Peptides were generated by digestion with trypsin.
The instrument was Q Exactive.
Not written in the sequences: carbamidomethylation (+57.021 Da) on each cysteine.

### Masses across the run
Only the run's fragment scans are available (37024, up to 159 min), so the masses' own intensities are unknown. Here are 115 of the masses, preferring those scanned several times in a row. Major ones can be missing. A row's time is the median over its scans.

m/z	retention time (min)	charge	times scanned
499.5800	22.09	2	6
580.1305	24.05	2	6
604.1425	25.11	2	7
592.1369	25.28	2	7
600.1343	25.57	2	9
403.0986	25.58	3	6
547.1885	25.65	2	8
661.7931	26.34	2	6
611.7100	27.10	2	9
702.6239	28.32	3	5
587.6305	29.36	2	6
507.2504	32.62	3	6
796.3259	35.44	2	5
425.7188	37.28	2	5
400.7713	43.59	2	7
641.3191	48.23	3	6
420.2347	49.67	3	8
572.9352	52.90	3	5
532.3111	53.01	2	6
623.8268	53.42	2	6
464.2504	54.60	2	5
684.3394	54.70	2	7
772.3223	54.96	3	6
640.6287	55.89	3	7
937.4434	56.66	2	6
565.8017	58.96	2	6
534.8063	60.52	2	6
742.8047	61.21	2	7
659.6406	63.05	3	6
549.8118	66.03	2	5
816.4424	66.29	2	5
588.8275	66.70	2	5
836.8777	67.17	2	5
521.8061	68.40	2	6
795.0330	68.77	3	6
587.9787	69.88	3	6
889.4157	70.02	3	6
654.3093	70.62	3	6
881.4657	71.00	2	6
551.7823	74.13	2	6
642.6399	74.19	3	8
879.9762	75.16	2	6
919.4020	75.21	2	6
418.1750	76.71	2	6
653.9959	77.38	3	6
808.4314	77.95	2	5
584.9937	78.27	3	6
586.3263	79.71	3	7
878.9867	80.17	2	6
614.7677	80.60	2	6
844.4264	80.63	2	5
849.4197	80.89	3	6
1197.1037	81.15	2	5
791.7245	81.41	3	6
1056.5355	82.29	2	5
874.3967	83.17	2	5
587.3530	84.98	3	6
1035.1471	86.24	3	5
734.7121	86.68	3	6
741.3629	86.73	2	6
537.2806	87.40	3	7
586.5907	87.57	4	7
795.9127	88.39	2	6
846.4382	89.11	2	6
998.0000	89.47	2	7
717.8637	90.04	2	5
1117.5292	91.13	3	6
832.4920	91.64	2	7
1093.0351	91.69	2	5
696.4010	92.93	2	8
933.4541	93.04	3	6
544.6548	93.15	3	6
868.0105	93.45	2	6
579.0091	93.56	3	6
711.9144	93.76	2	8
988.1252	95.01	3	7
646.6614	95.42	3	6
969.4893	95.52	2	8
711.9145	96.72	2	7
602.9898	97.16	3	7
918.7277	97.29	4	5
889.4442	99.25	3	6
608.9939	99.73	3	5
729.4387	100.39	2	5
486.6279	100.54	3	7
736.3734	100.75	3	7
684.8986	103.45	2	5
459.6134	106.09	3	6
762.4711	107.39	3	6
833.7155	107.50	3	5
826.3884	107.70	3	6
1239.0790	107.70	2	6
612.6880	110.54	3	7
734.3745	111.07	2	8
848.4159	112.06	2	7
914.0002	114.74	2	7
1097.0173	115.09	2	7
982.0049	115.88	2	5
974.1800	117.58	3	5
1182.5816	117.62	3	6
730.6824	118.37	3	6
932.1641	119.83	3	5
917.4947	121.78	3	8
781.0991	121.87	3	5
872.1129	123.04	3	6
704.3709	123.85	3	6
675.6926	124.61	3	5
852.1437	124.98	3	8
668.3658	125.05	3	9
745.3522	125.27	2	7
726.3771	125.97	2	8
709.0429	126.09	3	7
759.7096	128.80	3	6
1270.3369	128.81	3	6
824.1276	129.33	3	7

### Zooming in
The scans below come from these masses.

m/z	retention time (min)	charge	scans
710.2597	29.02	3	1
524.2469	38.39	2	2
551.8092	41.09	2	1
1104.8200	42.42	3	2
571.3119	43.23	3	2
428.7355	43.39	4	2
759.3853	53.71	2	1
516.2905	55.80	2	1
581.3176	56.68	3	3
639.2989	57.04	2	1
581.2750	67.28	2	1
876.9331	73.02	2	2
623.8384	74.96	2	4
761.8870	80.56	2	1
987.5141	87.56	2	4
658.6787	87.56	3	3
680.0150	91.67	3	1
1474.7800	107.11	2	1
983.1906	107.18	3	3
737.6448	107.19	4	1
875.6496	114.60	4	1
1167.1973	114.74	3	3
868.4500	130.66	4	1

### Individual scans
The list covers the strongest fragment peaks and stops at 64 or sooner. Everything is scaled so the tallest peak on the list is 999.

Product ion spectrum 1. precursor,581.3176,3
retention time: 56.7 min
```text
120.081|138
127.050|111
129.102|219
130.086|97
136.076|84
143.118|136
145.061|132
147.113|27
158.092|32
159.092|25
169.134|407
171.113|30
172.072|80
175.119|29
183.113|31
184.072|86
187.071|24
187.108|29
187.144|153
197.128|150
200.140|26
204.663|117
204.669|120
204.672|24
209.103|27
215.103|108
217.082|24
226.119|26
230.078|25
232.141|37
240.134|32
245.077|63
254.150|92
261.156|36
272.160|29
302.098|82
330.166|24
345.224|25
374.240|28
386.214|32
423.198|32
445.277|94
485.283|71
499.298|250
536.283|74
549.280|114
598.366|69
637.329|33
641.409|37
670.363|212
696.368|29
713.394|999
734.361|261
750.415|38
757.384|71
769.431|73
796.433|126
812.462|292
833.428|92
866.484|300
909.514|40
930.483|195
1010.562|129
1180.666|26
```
Interpreted peaks: 175.12 = y1 | 232.14 = y2 | 345.22 = y3 | 549.28 = y5 | 734.36 = y7 | 833.43 = y8 | 930.48 = y9 | 158.09 = b3^2 | 386.21 = b4 | 499.30 = b5 | 598.37 = b6 | 713.39 = b7 | 812.46 = b8 | 909.51 = b9 | 485.28 = y5-64 | 670.36 = y7-64 | 769.43 = y8-64 | 866.48 = y9-64 | 696.37 = b7-17 | 143.12 = internal LG-28 | 169.13 = internal VP-28 | 171.11 = internal LG | 187.11 = internal VD-28 | 197.13 = internal VP | 215.10 = internal VD | 254.15 = internal PVG
Possible peptides:
1. RTGAIVDVPVGQGM(+15.99)LGR (0.99)

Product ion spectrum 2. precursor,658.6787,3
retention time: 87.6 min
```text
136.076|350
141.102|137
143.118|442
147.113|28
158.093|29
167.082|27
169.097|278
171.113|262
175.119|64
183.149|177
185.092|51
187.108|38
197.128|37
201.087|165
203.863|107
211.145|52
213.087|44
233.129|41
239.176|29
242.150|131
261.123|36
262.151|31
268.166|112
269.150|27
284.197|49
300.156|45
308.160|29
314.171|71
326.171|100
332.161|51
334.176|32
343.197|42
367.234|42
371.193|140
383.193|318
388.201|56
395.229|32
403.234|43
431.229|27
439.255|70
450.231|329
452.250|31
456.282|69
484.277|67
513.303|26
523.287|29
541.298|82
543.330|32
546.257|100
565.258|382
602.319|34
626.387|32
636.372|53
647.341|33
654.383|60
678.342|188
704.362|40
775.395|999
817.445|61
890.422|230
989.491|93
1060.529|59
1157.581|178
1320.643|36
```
Interpreted peaks: 175.12 = y1 | 262.15 = y2 | 450.23 = y4 | 565.26 = y5 | 678.34 = y6 | 775.40 = y7 | 388.20 = y7^2 | 890.42 = y8 | 989.49 = y9 | 1060.53 = y10 | 1157.58 = y11 | 1320.64 = y12 | 171.11 = b2 | 242.15 = b3 | 371.19 = b4 | 484.28 = b5 | 541.30 = b6 | 654.38 = b7 | 817.45 = b8 | 158.09 = y1-17 | 523.29 = b6-18 | 636.37 = b7-18 | 143.12 = a2 | 343.20 = a4 | 456.28 = a5 | 513.30 = a6 | 626.39 = a7 | 141.10 = internal PA-28 | 169.10 = internal PA | 183.15 = internal PL-28 | 185.09 = internal DP-28 | 201.09 = internal AE | 211.15 = internal PL | 213.09 = internal DP | 233.13 = internal YP-28 | 261.12 = internal YP | 268.17 = internal PAV | 284.20 = internal LGI | 300.16 = internal ELG | 314.17 = internal IAE | 326.17 = internal DPL | 332.16 = internal YPA | 334.18 = internal GIY | 383.19 = internal PAVD | 431.23 = internal GIYP | 136.08 = Y immonium
Possible peptides:
1. GIAELGIYPAVDPLDSTSR (0.99)

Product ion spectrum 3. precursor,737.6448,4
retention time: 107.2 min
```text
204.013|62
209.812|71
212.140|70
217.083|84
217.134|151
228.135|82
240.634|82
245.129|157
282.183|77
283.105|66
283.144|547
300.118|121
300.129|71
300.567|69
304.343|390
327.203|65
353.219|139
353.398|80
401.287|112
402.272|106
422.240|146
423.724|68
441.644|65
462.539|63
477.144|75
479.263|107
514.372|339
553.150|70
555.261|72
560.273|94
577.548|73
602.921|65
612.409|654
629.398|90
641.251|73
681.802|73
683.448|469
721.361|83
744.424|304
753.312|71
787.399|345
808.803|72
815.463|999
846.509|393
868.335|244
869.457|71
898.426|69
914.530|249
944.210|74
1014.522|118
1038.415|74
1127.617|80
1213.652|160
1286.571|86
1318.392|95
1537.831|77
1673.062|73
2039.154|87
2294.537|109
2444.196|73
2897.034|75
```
Interpreted peaks: 401.29 = y3 | 514.37 = y4 | 629.40 = y5 | 744.42 = y6 | 815.46 = y7 | 914.53 = y8 | 1213.65 = y11 | 1537.83 = y15 | 300.12 = b3 | 560.27 = b5 | 787.40 = b7 | 1014.52 = b9 | 1127.62 = b10 | 228.14 = internal AGV | 300.13 = internal GNQ | 327.20 = internal QVV | 422.24 = internal PPAGV | 479.26 = internal PPAGVG
Possible peptides:
1. SPDLFQVVQLEGPPAGVGNQVADDILIR (0.90)

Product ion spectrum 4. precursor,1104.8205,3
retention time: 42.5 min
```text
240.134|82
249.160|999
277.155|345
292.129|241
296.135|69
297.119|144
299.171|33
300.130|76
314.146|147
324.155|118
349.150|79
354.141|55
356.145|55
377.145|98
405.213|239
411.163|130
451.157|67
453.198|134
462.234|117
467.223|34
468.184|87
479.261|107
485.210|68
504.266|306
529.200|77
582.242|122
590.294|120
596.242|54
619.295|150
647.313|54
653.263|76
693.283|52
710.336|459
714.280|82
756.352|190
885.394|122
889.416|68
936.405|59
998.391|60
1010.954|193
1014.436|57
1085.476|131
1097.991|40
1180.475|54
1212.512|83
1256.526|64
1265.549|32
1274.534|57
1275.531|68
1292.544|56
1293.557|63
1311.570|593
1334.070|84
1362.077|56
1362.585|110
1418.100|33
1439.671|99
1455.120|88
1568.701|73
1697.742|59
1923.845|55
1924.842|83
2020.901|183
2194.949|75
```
Interpreted peaks: no ion series assigned
Possible peptides: no reliable match

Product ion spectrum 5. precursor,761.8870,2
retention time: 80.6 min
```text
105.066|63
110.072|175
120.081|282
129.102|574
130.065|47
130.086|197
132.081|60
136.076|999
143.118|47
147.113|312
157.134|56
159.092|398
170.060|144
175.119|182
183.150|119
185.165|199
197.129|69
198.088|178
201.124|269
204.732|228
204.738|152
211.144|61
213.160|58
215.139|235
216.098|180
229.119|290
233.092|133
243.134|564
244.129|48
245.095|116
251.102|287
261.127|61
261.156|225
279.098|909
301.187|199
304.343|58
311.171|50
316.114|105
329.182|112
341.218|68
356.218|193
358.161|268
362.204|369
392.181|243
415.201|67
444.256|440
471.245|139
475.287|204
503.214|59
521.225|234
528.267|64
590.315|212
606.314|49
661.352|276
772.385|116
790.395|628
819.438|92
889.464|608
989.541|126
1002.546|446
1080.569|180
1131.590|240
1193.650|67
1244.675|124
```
Interpreted peaks: 147.11 = y1 | 261.16 = y2 | 362.20 = y3 | 475.29 = y4 | 590.32 = y5 | 661.35 = y6 | 790.40 = y7 | 889.46 = y8 | 1002.55 = y9 | 1131.59 = y10 | 1244.68 = y11 | 279.10 = b2 | 392.18 = b3 | 521.23 = b4 | 129.10 = y1-18 | 130.09 = y1-17 | 244.13 = y2-17 | 772.39 = y7-18 | 503.21 = b4-18 | 251.10 = a2 | 185.17 = internal LV-28 | 197.13 = internal LT-18 | 198.09 = internal TN-18 | 201.12 = internal DL-28 | 213.16 = internal LV | 215.14 = internal LT | 216.10 = internal TN | 229.12 = internal DL | 243.13 = internal LE | 311.17 = internal LTN-18 | 316.11 = internal EAD | 329.18 = internal LTN | 356.22 = internal LEL | 358.16 = internal DLE | 471.25 = internal DLEL | 136.08 = Y immonium
Possible peptides:
1. YDLELVEADLTNK (0.99)

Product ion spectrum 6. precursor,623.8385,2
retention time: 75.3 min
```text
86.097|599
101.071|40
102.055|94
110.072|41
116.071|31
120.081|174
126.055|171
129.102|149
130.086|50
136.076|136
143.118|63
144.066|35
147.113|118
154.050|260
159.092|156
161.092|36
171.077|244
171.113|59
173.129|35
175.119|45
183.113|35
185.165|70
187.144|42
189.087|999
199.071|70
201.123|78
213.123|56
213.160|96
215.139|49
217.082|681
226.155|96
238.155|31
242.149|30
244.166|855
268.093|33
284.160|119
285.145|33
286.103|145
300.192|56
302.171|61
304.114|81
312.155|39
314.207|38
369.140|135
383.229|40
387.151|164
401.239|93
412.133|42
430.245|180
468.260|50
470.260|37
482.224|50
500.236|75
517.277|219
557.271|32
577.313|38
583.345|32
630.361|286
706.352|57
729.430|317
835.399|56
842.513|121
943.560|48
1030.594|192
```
Interpreted peaks: 147.11 = y1 | 244.17 = y2 | 430.25 = y3 | 517.28 = y4 | 630.36 = y5 | 729.43 = y6 | 842.51 = y7 | 943.56 = y8 | 1030.59 = y9 | 217.08 = b2 | 304.11 = b3 | 129.10 = y1-18 | 130.09 = y1-17 | 226.16 = y2-18 | 199.07 = b2-18 | 286.10 = b3-18 | 387.15 = b4-18 | 500.24 = b5-18 | 189.09 = a2 | 173.13 = internal IS-28 | 183.11 = internal IS-18 | 185.17 = internal LV-28 | 187.14 = internal TL-28 | 201.12 = internal IS | 213.16 = internal LV | 215.14 = internal TL | 284.16 = internal STL-18 | 300.19 = internal VIS | 302.17 = internal STL | 314.21 = internal TLV | 401.24 = internal STLV | 86.10 = L/I immonium | 102.06 = E immonium | 159.09 = W immonium
Possible peptides:
1. SESTLVISWPK (0.99)

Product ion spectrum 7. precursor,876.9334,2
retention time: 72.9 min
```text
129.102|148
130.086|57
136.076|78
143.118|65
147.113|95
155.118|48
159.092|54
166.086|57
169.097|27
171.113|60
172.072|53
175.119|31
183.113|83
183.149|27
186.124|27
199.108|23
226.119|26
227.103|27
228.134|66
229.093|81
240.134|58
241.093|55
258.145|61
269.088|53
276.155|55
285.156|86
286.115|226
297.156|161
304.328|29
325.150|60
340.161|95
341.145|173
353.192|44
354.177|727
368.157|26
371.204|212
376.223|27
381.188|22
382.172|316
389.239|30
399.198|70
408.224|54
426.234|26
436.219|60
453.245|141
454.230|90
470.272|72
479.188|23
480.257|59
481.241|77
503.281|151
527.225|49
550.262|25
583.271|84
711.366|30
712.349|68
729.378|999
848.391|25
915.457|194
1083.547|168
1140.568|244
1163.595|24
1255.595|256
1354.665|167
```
Interpreted peaks: 147.11 = y1 | 276.16 = y2 | 389.24 = y3 | 503.28 = y4 | 729.38 = y6 | 915.46 = y7 | 1083.55 = y9 | 1140.57 = y10 | 1255.60 = y11 | 1354.67 = y12 | 229.09 = b3 | 286.12 = b4 | 399.20 = b5 | 129.10 = y1-18 | 130.09 = y1-17 | 258.15 = y2-18 | 711.37 = y6-18 | 712.35 = y6-17 | 269.09 = b4-17 | 381.19 = b5-18 | 382.17 = b5-17 | 480.26 = b6-18 | 481.24 = b6-17 | 371.20 = a5 | 143.12 = internal GL-28 | 169.10 = internal PA | 171.11 = internal GL | 172.07 = internal GN | 199.11 = internal PE-28 | 226.12 = internal GPA | 227.10 = internal PE | 228.13 = internal NL | 285.16 = internal NGL | 341.15 = internal PEN | 454.23 = internal PENL | 527.23 = internal WPEN | 583.27 = internal PENLE | 159.09 = W immonium
Possible peptides:
1. GGNGLVDGPAWPENLEK (0.75)

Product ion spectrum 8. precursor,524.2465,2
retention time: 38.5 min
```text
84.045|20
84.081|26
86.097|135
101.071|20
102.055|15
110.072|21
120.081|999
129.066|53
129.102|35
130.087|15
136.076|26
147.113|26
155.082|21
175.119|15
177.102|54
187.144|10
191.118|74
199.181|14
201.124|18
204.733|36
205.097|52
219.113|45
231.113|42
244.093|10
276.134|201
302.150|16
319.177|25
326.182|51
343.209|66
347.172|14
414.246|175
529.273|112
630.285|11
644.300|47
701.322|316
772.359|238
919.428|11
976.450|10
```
Interpreted peaks: 343.21 = y3 | 414.25 = y4 | 529.27 = y5 | 644.30 = y6 | 701.32 = y7 | 772.36 = y8 | 919.43 = y9 | 976.45 = y10 | 129.07 = b2 | 276.13 = b3 | 347.17 = b4 | 326.18 = y3-17 | 101.07 = a2 | 319.18 = a4 | 177.10 = internal GF-28 | 191.12 = internal FA-28 | 205.10 = internal GF | 219.11 = internal FA | 244.09 = internal AGD | 120.08 = F immonium
Possible peptides:
1. AGFAGDDAPRA (0.99)

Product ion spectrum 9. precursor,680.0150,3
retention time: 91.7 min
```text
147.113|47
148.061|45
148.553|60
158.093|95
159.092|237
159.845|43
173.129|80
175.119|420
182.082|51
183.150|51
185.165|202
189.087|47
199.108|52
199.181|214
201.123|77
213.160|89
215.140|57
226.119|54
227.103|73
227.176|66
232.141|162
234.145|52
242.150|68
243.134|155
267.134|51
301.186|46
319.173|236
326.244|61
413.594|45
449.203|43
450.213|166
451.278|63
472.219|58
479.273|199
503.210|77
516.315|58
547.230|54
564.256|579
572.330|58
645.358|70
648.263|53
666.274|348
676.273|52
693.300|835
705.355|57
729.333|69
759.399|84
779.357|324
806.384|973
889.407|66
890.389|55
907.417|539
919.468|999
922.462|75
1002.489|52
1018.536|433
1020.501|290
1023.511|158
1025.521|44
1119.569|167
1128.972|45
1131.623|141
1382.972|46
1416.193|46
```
Interpreted peaks: 175.12 = y1 | 232.14 = y2 | 319.17 = y3 | 450.21 = y4 | 564.26 = y5 | 693.30 = y6 | 806.38 = y7 | 919.47 = y8 | 1018.54 = y9 | 1131.62 = y10 | 503.21 = b5 | 666.27 = b6 | 779.36 = b7 | 907.42 = b8 | 1020.50 = b9 | 1119.57 = b10 | 158.09 = y1-17 | 547.23 = y5-17 | 676.27 = y6-17 | 648.26 = b6-18 | 889.41 = b8-18 | 890.39 = b8-17 | 1002.49 = b9-18 | 185.17 = internal IV-28 | 199.18 = internal IL-28 | 213.16 = internal IV | 215.14 = internal LE-28 | 227.18 = internal IL | 242.15 = internal LQ | 243.13 = internal LE | 326.24 = internal IVI | 449.20 = internal GDYL
Possible peptides:
1. DSKGDYLQIVILENMSGR (0.99)

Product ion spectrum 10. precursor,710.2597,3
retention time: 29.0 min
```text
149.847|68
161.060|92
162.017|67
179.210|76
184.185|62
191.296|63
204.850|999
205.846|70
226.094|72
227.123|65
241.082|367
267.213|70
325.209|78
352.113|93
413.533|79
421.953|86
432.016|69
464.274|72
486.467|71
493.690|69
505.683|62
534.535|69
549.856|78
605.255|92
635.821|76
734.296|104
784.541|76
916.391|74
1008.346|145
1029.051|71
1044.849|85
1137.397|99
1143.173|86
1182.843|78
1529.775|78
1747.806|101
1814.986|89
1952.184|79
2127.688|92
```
Interpreted peaks: 605.26 = y5 | 734.30 = y6 | 1008.35 = b8 | 1137.40 = b9
Possible peptides:
1. KM(+15.99)DDDEEEEEEEEERGD (0.90)

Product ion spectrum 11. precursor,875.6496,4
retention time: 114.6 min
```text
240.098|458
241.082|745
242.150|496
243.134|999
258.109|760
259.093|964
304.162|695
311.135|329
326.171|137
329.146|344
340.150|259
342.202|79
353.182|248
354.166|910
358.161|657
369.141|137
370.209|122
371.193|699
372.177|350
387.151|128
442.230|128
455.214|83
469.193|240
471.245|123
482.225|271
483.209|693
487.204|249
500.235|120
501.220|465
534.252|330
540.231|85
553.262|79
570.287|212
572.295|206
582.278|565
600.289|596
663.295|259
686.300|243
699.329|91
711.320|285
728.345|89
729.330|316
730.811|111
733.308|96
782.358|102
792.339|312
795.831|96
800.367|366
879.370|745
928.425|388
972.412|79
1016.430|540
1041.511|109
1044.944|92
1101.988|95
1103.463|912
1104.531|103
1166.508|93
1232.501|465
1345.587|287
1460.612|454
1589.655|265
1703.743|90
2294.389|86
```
Interpreted peaks: 304.16 = y2 | 534.25 = y4 | 663.30 = y5 | 792.34 = y6 | 879.37 = y7 | 1016.43 = y8 | 1103.46 = y9 | 1232.50 = y10 | 1345.59 = y11 | 1460.61 = y12 | 730.81 = y12^2 | 1589.66 = y13 | 1044.94 = y17^2 | 243.13 = b2 | 372.18 = b3 | 501.22 = b4 | 600.29 = b5 | 729.33 = b6 | 800.37 = b7 | 928.43 = b8 | 1041.51 = b9 | 354.17 = b3-18 | 483.21 = b4-18 | 582.28 = b5-18 | 711.32 = b6-18 | 782.36 = b7-18 | 572.30 = a5 | 240.10 = internal QE-18 | 241.08 = internal EE-18 | 242.15 = internal QL | 258.11 = internal QE | 259.09 = internal EE | 311.14 = internal EAQ-18 | 329.15 = internal EAQ | 340.15 = internal EEV-18 | 353.18 = internal LQE-18 | 358.16 = internal EEV | 369.14 = internal EQE-18 | 370.21 = internal QLQ | 371.19 = internal LQE | 387.15 = internal EQE | 442.23 = internal EAQL | 471.25 = internal IEEV | 487.20 = internal EEVE | 500.24 = internal QELE
Possible peptides:
1. EIEEVEAQLQELEQELEDLESHSEETEER (0.99)

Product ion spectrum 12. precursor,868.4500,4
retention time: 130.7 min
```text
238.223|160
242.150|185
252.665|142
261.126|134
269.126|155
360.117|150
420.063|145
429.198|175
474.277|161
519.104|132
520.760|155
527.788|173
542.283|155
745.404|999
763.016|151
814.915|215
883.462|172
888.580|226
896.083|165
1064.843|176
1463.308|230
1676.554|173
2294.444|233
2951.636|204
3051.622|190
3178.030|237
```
Interpreted peaks: 745.40 = y6 | 814.92 = y15^2 | 429.20 = b4 | 542.28 = b5 | 242.15 = internal GAI
Possible peptides:
1. GIEEILDNEGTTTGAIILGALMTTATHPLTCVR with an M+2 precursor (0.60)

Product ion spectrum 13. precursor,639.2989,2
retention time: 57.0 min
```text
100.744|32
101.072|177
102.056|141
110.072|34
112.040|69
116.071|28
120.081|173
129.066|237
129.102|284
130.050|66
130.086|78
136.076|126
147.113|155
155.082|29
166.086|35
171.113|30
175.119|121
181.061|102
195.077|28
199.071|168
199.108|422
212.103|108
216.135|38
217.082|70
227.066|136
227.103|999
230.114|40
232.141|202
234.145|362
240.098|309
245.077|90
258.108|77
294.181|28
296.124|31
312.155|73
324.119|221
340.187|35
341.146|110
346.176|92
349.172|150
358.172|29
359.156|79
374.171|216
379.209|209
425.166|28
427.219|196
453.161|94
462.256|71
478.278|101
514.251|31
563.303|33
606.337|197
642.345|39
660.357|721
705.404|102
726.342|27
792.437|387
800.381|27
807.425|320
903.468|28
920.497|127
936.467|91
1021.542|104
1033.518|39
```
Interpreted peaks: 147.11 = y1 | 234.15 = y2 | 349.17 = y3 | 462.26 = y4 | 563.30 = y5 | 660.36 = y6 | 807.43 = y7 | 936.47 = y8 | 1033.52 = y9 | 245.08 = b2 | 129.10 = y1-18 | 130.09 = y1-17 | 216.14 = y2-18 | 642.35 = y6-18 | 227.07 = b2-18 | 324.12 = b3-18 | 453.16 = b4-18 | 102.06 = a1 | 217.08 = a2 | 346.18 = internal FPT | 374.17 = internal PEF | 427.22 = internal PTID | 514.25 = internal PTIDS | 120.08 = F immonium
Possible peptides:
1. EDPEFPTIDSK (0.99)

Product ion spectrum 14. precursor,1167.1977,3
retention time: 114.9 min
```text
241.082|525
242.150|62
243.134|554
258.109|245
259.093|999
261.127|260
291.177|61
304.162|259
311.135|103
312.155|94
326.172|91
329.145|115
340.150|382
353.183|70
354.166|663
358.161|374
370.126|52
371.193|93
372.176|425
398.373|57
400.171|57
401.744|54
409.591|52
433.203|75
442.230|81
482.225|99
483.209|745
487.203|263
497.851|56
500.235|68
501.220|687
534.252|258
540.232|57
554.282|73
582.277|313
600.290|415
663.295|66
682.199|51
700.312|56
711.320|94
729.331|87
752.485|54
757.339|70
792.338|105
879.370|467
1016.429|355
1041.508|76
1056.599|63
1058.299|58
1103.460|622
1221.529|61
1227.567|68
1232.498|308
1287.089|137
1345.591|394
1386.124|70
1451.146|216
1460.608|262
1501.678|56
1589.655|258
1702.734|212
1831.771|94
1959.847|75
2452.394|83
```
Same neutral mass as scan 11, in a different charge state and at about the same time. The peaks in common include that scan's y6, y7, y8, y9, y10, y11, y12 and y13.
Interpreted peaks: 304.16 = y2 | 433.20 = y3 | 534.25 = y4 | 663.30 = y5 | 792.34 = y6 | 879.37 = y7 | 1016.43 = y8 | 1103.46 = y9 | 1232.50 = y10 | 1345.59 = y11 | 1460.61 = y12 | 1589.66 = y13 | 1702.73 = y14 | 1831.77 = y15 | 1959.85 = y16 | 1386.12 = y23^2 | 243.13 = b2 | 372.18 = b3 | 501.22 = b4 | 600.29 = b5 | 729.33 = b6 | 1041.51 = b9 | 1221.53 = y20-17^2 | 354.17 = b3-18 | 483.21 = b4-18 | 582.28 = b5-18 | 711.32 = b6-18 | 241.08 = internal EE-18 | 242.15 = internal QL | 258.11 = internal QE | 259.09 = internal EE | 311.14 = internal EAQ-18 | 329.15 = internal EAQ | 340.15 = internal EEV-18 | 353.18 = internal LQE-18 | 358.16 = internal EEV | 371.19 = internal LQE | 442.23 = internal EAQL | 487.20 = internal EEVE | 500.24 = internal QELE
Possible peptides:
1. EIEEVEAQLQELEQELEDLESHSEETEER (0.99)

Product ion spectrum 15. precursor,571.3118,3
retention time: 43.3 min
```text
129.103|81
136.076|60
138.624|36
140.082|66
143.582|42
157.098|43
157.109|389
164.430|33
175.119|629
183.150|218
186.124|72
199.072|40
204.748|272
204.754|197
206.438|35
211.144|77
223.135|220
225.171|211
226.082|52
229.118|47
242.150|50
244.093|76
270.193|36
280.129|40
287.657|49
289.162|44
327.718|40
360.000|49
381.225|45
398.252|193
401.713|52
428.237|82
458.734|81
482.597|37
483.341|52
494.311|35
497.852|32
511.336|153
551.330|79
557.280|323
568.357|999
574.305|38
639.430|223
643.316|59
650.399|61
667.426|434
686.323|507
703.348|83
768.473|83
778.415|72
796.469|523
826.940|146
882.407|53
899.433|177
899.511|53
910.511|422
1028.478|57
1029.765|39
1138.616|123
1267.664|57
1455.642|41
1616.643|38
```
Interpreted peaks: 175.12 = y1 | 223.14 = y3^2 | 574.31 = y4 | 287.66 = y4^2 | 703.35 = y5 | 401.71 = y6^2 | 458.73 = y7^2 | 778.42 = y14^2 | 270.19 = b2 | 398.25 = b4 | 511.34 = b5 | 568.36 = b6 | 667.43 = b7 | 796.47 = b8 | 910.51 = b9 | 1138.62 = b11 | 1267.66 = b12 | 157.11 = y1-18 | 428.24 = y3-17 | 557.28 = y4-17 | 686.32 = y5-17 | 899.43 = y7-17 | 1028.48 = y8-17 | 381.23 = b4-17 | 494.31 = b5-17 | 551.33 = b6-17 | 650.40 = b7-17 | 483.34 = a5 | 639.43 = a7 | 768.47 = a8 | 129.10 = internal GV-28 | 157.10 = internal GV | 226.08 = internal EN-18 | 229.12 = internal VE | 242.15 = internal LAG | 244.09 = internal EN
Possible peptides:
1. RLAGIGVENVEENRR (0.99)

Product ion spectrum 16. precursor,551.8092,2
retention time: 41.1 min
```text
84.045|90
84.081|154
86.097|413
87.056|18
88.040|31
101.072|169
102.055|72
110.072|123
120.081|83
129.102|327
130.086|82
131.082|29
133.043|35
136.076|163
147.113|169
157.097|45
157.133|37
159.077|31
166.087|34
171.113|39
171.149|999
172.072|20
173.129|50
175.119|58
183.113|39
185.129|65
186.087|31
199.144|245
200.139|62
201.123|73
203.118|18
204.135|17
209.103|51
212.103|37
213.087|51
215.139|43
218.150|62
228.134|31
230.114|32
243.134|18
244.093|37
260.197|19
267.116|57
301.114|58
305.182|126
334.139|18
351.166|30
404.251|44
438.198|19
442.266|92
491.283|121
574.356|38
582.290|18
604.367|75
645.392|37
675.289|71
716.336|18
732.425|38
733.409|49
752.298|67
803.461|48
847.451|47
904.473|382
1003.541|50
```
Interpreted peaks: 147.11 = y1 | 218.15 = y2 | 305.18 = y3 | 404.25 = y4 | 491.28 = y5 | 604.37 = y6 | 733.41 = y7 | 847.45 = y8 | 904.47 = y9 | 1003.54 = y10 | 199.14 = b2 | 129.10 = y1-18 | 130.09 = y1-17 | 200.14 = y2-18 | 201.12 = y2-17 | 171.15 = a2 | 131.08 = internal SA-28 | 157.10 = internal VG | 159.08 = internal SA | 172.07 = internal GN | 215.14 = internal EL-28 | 243.13 = internal EL | 244.09 = internal NE | 301.11 = internal GNE | 84.05 = E-18 immonium | 84.08 = K-17 immonium | 86.10 = L/I immonium | 87.06 = N immonium | 102.06 = E immonium
Possible peptides:
1. VVGNELSVSAK (0.99)

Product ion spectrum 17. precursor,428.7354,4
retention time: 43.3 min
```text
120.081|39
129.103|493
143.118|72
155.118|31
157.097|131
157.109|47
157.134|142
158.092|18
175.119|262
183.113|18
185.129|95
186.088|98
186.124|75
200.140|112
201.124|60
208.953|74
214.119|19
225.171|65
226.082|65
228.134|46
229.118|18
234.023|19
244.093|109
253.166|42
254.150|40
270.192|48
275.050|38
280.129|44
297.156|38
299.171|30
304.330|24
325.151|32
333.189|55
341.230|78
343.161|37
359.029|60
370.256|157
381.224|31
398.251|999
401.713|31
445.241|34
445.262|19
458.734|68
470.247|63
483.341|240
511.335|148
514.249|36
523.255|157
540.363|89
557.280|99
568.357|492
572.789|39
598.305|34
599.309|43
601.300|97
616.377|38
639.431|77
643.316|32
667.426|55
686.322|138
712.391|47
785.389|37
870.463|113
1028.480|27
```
The same neutral mass as scan 15, in a different charge state and at about the same time. The peaks in common include scan 15's b2, b4, b5, b6, b7, y1, y6^2 and y7^2.
Interpreted peaks: 175.12 = y1 | 445.26 = y3 | 401.71 = y6^2 | 458.73 = y7^2 | 523.26 = y8^2 | 572.79 = y9^2 | 601.30 = y10^2 | 270.19 = b2 | 341.23 = b3 | 398.25 = b4 | 511.34 = b5 | 568.36 = b6 | 667.43 = b7 | 157.11 = y1-18 | 158.09 = y1-17 | 557.28 = y4-17 | 686.32 = y5-17 | 785.39 = y6-17 | 1028.48 = y8-17 | 514.25 = y8-18^2 | 253.17 = b2-17 | 381.22 = b4-17 | 370.26 = a4 | 483.34 = a5 | 540.36 = a6 | 639.43 = a7 | 129.10 = internal GV-28 | 157.10 = internal GV | 186.12 = internal NV-28 | 201.12 = internal VE-28 | 214.12 = internal NV | 226.08 = internal EN-18 | 228.13 = internal GIG | 229.12 = internal VE | 244.09 = internal EN | 325.15 = internal VEN-18 | 343.16 = internal VEN
Possible peptides:
1. RLAGIGVENVEENRR (0.99)
Likely also present: IANLGTLQHASR (3+, m/z 427.57): 185.13 = b2 | 299.17 = b3 | 333.19 = y3 | 470.25 = y4 | 598.31 = y5

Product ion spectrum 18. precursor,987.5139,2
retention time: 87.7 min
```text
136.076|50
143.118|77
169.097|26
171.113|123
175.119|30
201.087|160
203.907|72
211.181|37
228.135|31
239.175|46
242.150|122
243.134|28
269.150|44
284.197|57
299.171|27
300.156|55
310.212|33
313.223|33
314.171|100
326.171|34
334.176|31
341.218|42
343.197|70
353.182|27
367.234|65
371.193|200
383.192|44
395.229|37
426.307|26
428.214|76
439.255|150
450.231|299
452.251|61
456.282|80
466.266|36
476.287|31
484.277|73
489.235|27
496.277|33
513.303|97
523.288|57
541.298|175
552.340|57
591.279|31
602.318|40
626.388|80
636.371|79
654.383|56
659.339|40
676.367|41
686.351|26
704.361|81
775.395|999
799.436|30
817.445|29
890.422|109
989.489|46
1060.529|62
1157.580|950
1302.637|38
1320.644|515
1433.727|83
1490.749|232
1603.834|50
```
Same neutral mass as scan 2, at another charge and at about the same time. Recurring here: scan 2's y1, y4, y7, y8, y9, y10, y11 and y12.
Interpreted peaks: 175.12 = y1 | 450.23 = y4 | 775.40 = y7 | 890.42 = y8 | 989.49 = y9 | 1060.53 = y10 | 1157.58 = y11 | 1320.64 = y12 | 1433.73 = y13 | 1490.75 = y14 | 1603.83 = y15 | 171.11 = b2 | 242.15 = b3 | 371.19 = b4 | 484.28 = b5 | 541.30 = b6 | 654.38 = b7 | 817.45 = b8 | 1302.64 = y12-18 | 353.18 = b4-18 | 466.27 = b5-18 | 523.29 = b6-18 | 636.37 = b7-18 | 799.44 = b8-18 | 143.12 = a2 | 343.20 = a4 | 456.28 = a5 | 513.30 = a6 | 626.39 = a7 | 169.10 = internal PA | 201.09 = internal AE | 243.13 = internal EL | 284.20 = internal LGI | 300.16 = internal ELG | 314.17 = internal IAE | 326.17 = internal DPL | 334.18 = internal GIY | 383.19 = internal PAVD | 136.08 = Y immonium
Possible peptides:
1. GIAELGIYPAVDPLDSTSR (0.99)

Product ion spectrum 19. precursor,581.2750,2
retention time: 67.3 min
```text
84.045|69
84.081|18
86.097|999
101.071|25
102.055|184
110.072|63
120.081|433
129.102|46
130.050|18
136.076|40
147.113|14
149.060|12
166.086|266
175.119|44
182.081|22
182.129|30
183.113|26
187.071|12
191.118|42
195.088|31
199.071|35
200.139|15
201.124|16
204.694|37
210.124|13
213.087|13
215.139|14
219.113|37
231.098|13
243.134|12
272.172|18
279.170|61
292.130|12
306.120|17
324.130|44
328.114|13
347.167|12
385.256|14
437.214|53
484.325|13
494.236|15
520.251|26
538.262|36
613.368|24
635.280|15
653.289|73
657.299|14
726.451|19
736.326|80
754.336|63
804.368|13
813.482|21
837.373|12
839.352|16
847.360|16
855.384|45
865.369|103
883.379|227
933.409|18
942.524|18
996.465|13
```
Interpreted peaks: 166.09 = y1 | 279.17 = y2 | 195.09 = b2 | 324.13 = b3 | 437.21 = b4 | 538.26 = b5 | 653.29 = b6 | 754.34 = b7 | 883.38 = b8 | 996.47 = b9 | 306.12 = b3-18 | 520.25 = b5-18 | 635.28 = b6-18 | 736.33 = b7-18 | 865.37 = b8-18 | 855.38 = a8 | 187.07 = internal GE | 213.09 = internal TE-18 | 215.14 = internal LT | 231.10 = internal TE | 243.13 = internal EL | 84.05 = E-18 immonium | 86.10 = L/I immonium | 102.06 = E immonium | 110.07 = H immonium | 120.08 = F immonium
Possible peptides:
1. HGELTDTEIF (0.99)

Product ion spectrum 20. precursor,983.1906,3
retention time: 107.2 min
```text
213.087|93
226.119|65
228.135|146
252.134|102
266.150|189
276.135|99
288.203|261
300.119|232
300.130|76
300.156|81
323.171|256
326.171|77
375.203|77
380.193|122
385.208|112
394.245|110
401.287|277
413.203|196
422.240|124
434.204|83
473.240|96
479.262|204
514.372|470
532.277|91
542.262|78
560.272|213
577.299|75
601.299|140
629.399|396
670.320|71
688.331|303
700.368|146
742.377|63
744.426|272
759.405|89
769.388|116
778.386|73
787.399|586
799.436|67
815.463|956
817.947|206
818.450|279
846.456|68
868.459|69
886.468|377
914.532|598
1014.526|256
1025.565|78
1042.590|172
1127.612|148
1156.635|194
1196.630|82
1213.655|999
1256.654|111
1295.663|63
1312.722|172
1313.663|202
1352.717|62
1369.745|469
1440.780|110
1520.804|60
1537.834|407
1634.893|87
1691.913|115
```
Same neutral mass as scan 3, at another charge and at about the same time. Shared peaks include scan 3's y3, y4, y5, y6, y7, y8, y11 and y15.
Interpreted peaks: 288.20 = y2 | 401.29 = y3 | 514.37 = y4 | 629.40 = y5 | 744.43 = y6 | 815.46 = y7 | 914.53 = y8 | 1042.59 = y9 | 1156.64 = y10 | 1213.66 = y11 | 1312.72 = y12 | 1369.75 = y13 | 1440.78 = y14 | 1537.83 = y15 | 1634.89 = y16 | 817.95 = y16^2 | 1691.91 = y17 | 846.46 = y17^2 | 300.12 = b3 | 413.20 = b4 | 560.27 = b5 | 688.33 = b6 | 787.40 = b7 | 886.47 = b8 | 1014.53 = b9 | 1127.61 = b10 | 1256.65 = b11 | 1313.66 = b12 | 1025.57 = y9-17 | 1196.63 = y11-17 | 1352.72 = y13-17 | 1520.80 = y15-17 | 542.26 = b5-18 | 670.32 = b6-18 | 769.39 = b7-18 | 868.46 = b8-18 | 1295.66 = b12-18 | 385.21 = a4 | 532.28 = a5 | 759.41 = a7 | 213.09 = internal PD | 226.12 = internal PAG | 228.14 = internal QV | 252.13 = internal GPP | 266.15 = internal PPA | 276.14 = internal FQ | 300.13 = internal GNQ | 300.16 = internal LEG | 323.17 = internal GPPA | 326.17 = internal PDL | 375.20 = internal FQV | 422.24 = internal PPAGV | 473.24 = internal PDLF | 479.26 = internal PPAGVG | 601.30 = internal PDLFQ | 700.37 = internal PDLFQV | 818.45 = y16^2 M+1
Possible peptides:
1. SPDLFQVVQLEGPPAGVGNQVADDILIR (0.99)

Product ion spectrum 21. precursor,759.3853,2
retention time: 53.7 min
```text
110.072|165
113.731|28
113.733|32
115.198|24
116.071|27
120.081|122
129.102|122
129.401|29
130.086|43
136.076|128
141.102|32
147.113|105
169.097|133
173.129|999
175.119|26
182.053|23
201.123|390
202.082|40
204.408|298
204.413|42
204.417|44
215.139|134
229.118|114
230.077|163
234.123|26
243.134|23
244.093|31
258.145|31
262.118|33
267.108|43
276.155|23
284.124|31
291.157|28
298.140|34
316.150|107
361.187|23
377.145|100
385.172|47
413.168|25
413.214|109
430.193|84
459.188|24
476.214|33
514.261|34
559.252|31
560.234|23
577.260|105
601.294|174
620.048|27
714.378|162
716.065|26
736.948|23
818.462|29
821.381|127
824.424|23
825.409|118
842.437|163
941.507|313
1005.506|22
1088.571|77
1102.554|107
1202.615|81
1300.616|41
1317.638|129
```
Interpreted peaks: 147.11 = y1 | 276.16 = y2 | 413.21 = y3 | 514.26 = y4 | 601.29 = y5 | 714.38 = y6 | 842.44 = y7 | 941.51 = y8 | 1088.57 = y9 | 1202.62 = y10 | 1317.64 = y11 | 201.12 = b2 | 316.15 = b3 | 430.19 = b4 | 577.26 = b5 | 129.10 = y1-18 | 130.09 = y1-17 | 258.15 = y2-18 | 824.42 = y7-18 | 825.41 = y7-17 | 1300.62 = y11-17 | 298.14 = b3-18 | 413.17 = b4-17 | 559.25 = b5-18 | 560.23 = b5-17 | 173.13 = a2 | 202.08 = internal DN-28 | 230.08 = internal DN | 234.12 = internal NF-28 | 262.12 = internal NF | 267.11 = internal HE | 361.19 = internal NFV | 377.15 = internal DNF | 476.21 = internal VDNF | 110.07 = H immonium | 120.08 = F immonium
Possible peptides:
1. TVDNFVQLSTHEK (0.99)

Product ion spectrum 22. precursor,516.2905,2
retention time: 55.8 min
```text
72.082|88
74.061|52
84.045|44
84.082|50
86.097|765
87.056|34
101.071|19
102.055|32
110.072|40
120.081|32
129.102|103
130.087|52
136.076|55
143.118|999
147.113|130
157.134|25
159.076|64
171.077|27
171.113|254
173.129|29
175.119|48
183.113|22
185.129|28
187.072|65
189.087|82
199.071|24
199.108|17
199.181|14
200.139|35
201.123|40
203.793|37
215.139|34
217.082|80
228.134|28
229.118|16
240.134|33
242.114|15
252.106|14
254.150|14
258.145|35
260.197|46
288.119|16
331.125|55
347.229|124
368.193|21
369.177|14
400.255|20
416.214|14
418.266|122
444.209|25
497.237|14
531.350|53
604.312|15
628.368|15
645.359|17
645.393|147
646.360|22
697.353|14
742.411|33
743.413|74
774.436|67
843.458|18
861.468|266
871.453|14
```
Interpreted peaks: 147.11 = y1 | 260.20 = y2 | 347.23 = y3 | 418.27 = y4 | 531.35 = y5 | 645.39 = y6 | 774.44 = y7 | 861.47 = y8 | 171.11 = b2 | 258.15 = b3 | 129.10 = y1-18 | 130.09 = y1-17 | 400.26 = y4-18 | 628.37 = y6-17 | 843.46 = y8-18 | 240.13 = b3-18 | 369.18 = b4-18 | 143.12 = a2 | 157.13 = internal IA-28 | 159.08 = internal AS | 173.13 = internal LS-28 | 183.11 = internal LS-18 | 185.13 = internal IA | 189.09 = internal SE-28 | 199.07 = internal SE-18 | 200.14 = internal NI-28 | 201.12 = internal LS | 217.08 = internal SE | 228.13 = internal NI | 331.13 = internal SEN | 444.21 = internal LSEN | 84.05 = E-18 immonium | 84.08 = K-17 immonium | 86.10 = L/I immonium | 87.06 = N immonium | 102.06 = E immonium
Possible peptides:
1. GLSENIASLK (0.99)

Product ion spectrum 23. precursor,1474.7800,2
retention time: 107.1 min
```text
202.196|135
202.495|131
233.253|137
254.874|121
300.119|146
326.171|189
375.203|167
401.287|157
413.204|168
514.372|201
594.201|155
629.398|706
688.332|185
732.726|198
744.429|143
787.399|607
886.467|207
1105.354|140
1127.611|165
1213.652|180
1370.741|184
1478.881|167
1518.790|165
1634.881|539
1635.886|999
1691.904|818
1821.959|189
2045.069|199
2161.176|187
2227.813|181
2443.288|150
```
Interpreted peaks: 401.29 = y3 | 514.37 = y4 | 629.40 = y5 | 744.43 = y6 | 1213.65 = y11 | 1634.88 = y16 | 1691.90 = y17 | 2161.18 = y21 | 300.12 = b3 | 413.20 = b4 | 688.33 = b6 | 787.40 = b7 | 886.47 = b8 | 1127.61 = b10 | 2045.07 = y20-17 | 326.17 = internal PDL | 375.20 = internal FQV | 1635.89 = y16 M+1
Possible peptides:
1. SPDLFQVVQLEGPPAGVGNQVADDILIR with an M+1 precursor (0.90)

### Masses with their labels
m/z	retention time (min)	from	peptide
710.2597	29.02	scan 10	KM(+15.99)DDDEEEEEEEEERGD
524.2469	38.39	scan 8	AGFAGDDAPRA
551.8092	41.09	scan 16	VVGNELSVSAK
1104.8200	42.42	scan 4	unassigned
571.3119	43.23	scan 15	RLAGIGVENVEENRR
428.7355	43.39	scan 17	RLAGIGVENVEENRR
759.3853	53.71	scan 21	TVDNFVQLSTHEK
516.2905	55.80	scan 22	GLSENIASLK
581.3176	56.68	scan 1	RTGAIVDVPVGQGM(+15.99)LGR
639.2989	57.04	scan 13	EDPEFPTIDSK
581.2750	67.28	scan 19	HGELTDTEIF
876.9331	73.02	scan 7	GGNGLVDGPAWPENLEK (uncertain)
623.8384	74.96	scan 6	SESTLVISWPK
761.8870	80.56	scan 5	YDLELVEADLTNK
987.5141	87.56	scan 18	GIAELGIYPAVDPLDSTSR
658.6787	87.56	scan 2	GIAELGIYPAVDPLDSTSR
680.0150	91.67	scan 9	DSKGDYLQIVILENMSGR
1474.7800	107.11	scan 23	SPDLFQVVQLEGPPAGVGNQVADDILIR with an M+1 precursor
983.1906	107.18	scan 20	SPDLFQVVQLEGPPAGVGNQVADDILIR
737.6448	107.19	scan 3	SPDLFQVVQLEGPPAGVGNQVADDILIR
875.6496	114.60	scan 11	EIEEVEAQLQELEQELEDLESHSEETEER
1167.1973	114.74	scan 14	EIEEVEAQLQELEQELEDLESHSEETEER
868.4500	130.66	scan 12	GIEEILDNEGTTTGAIILGALMTTATHPLTCVR with an M+2 precursor (uncertain)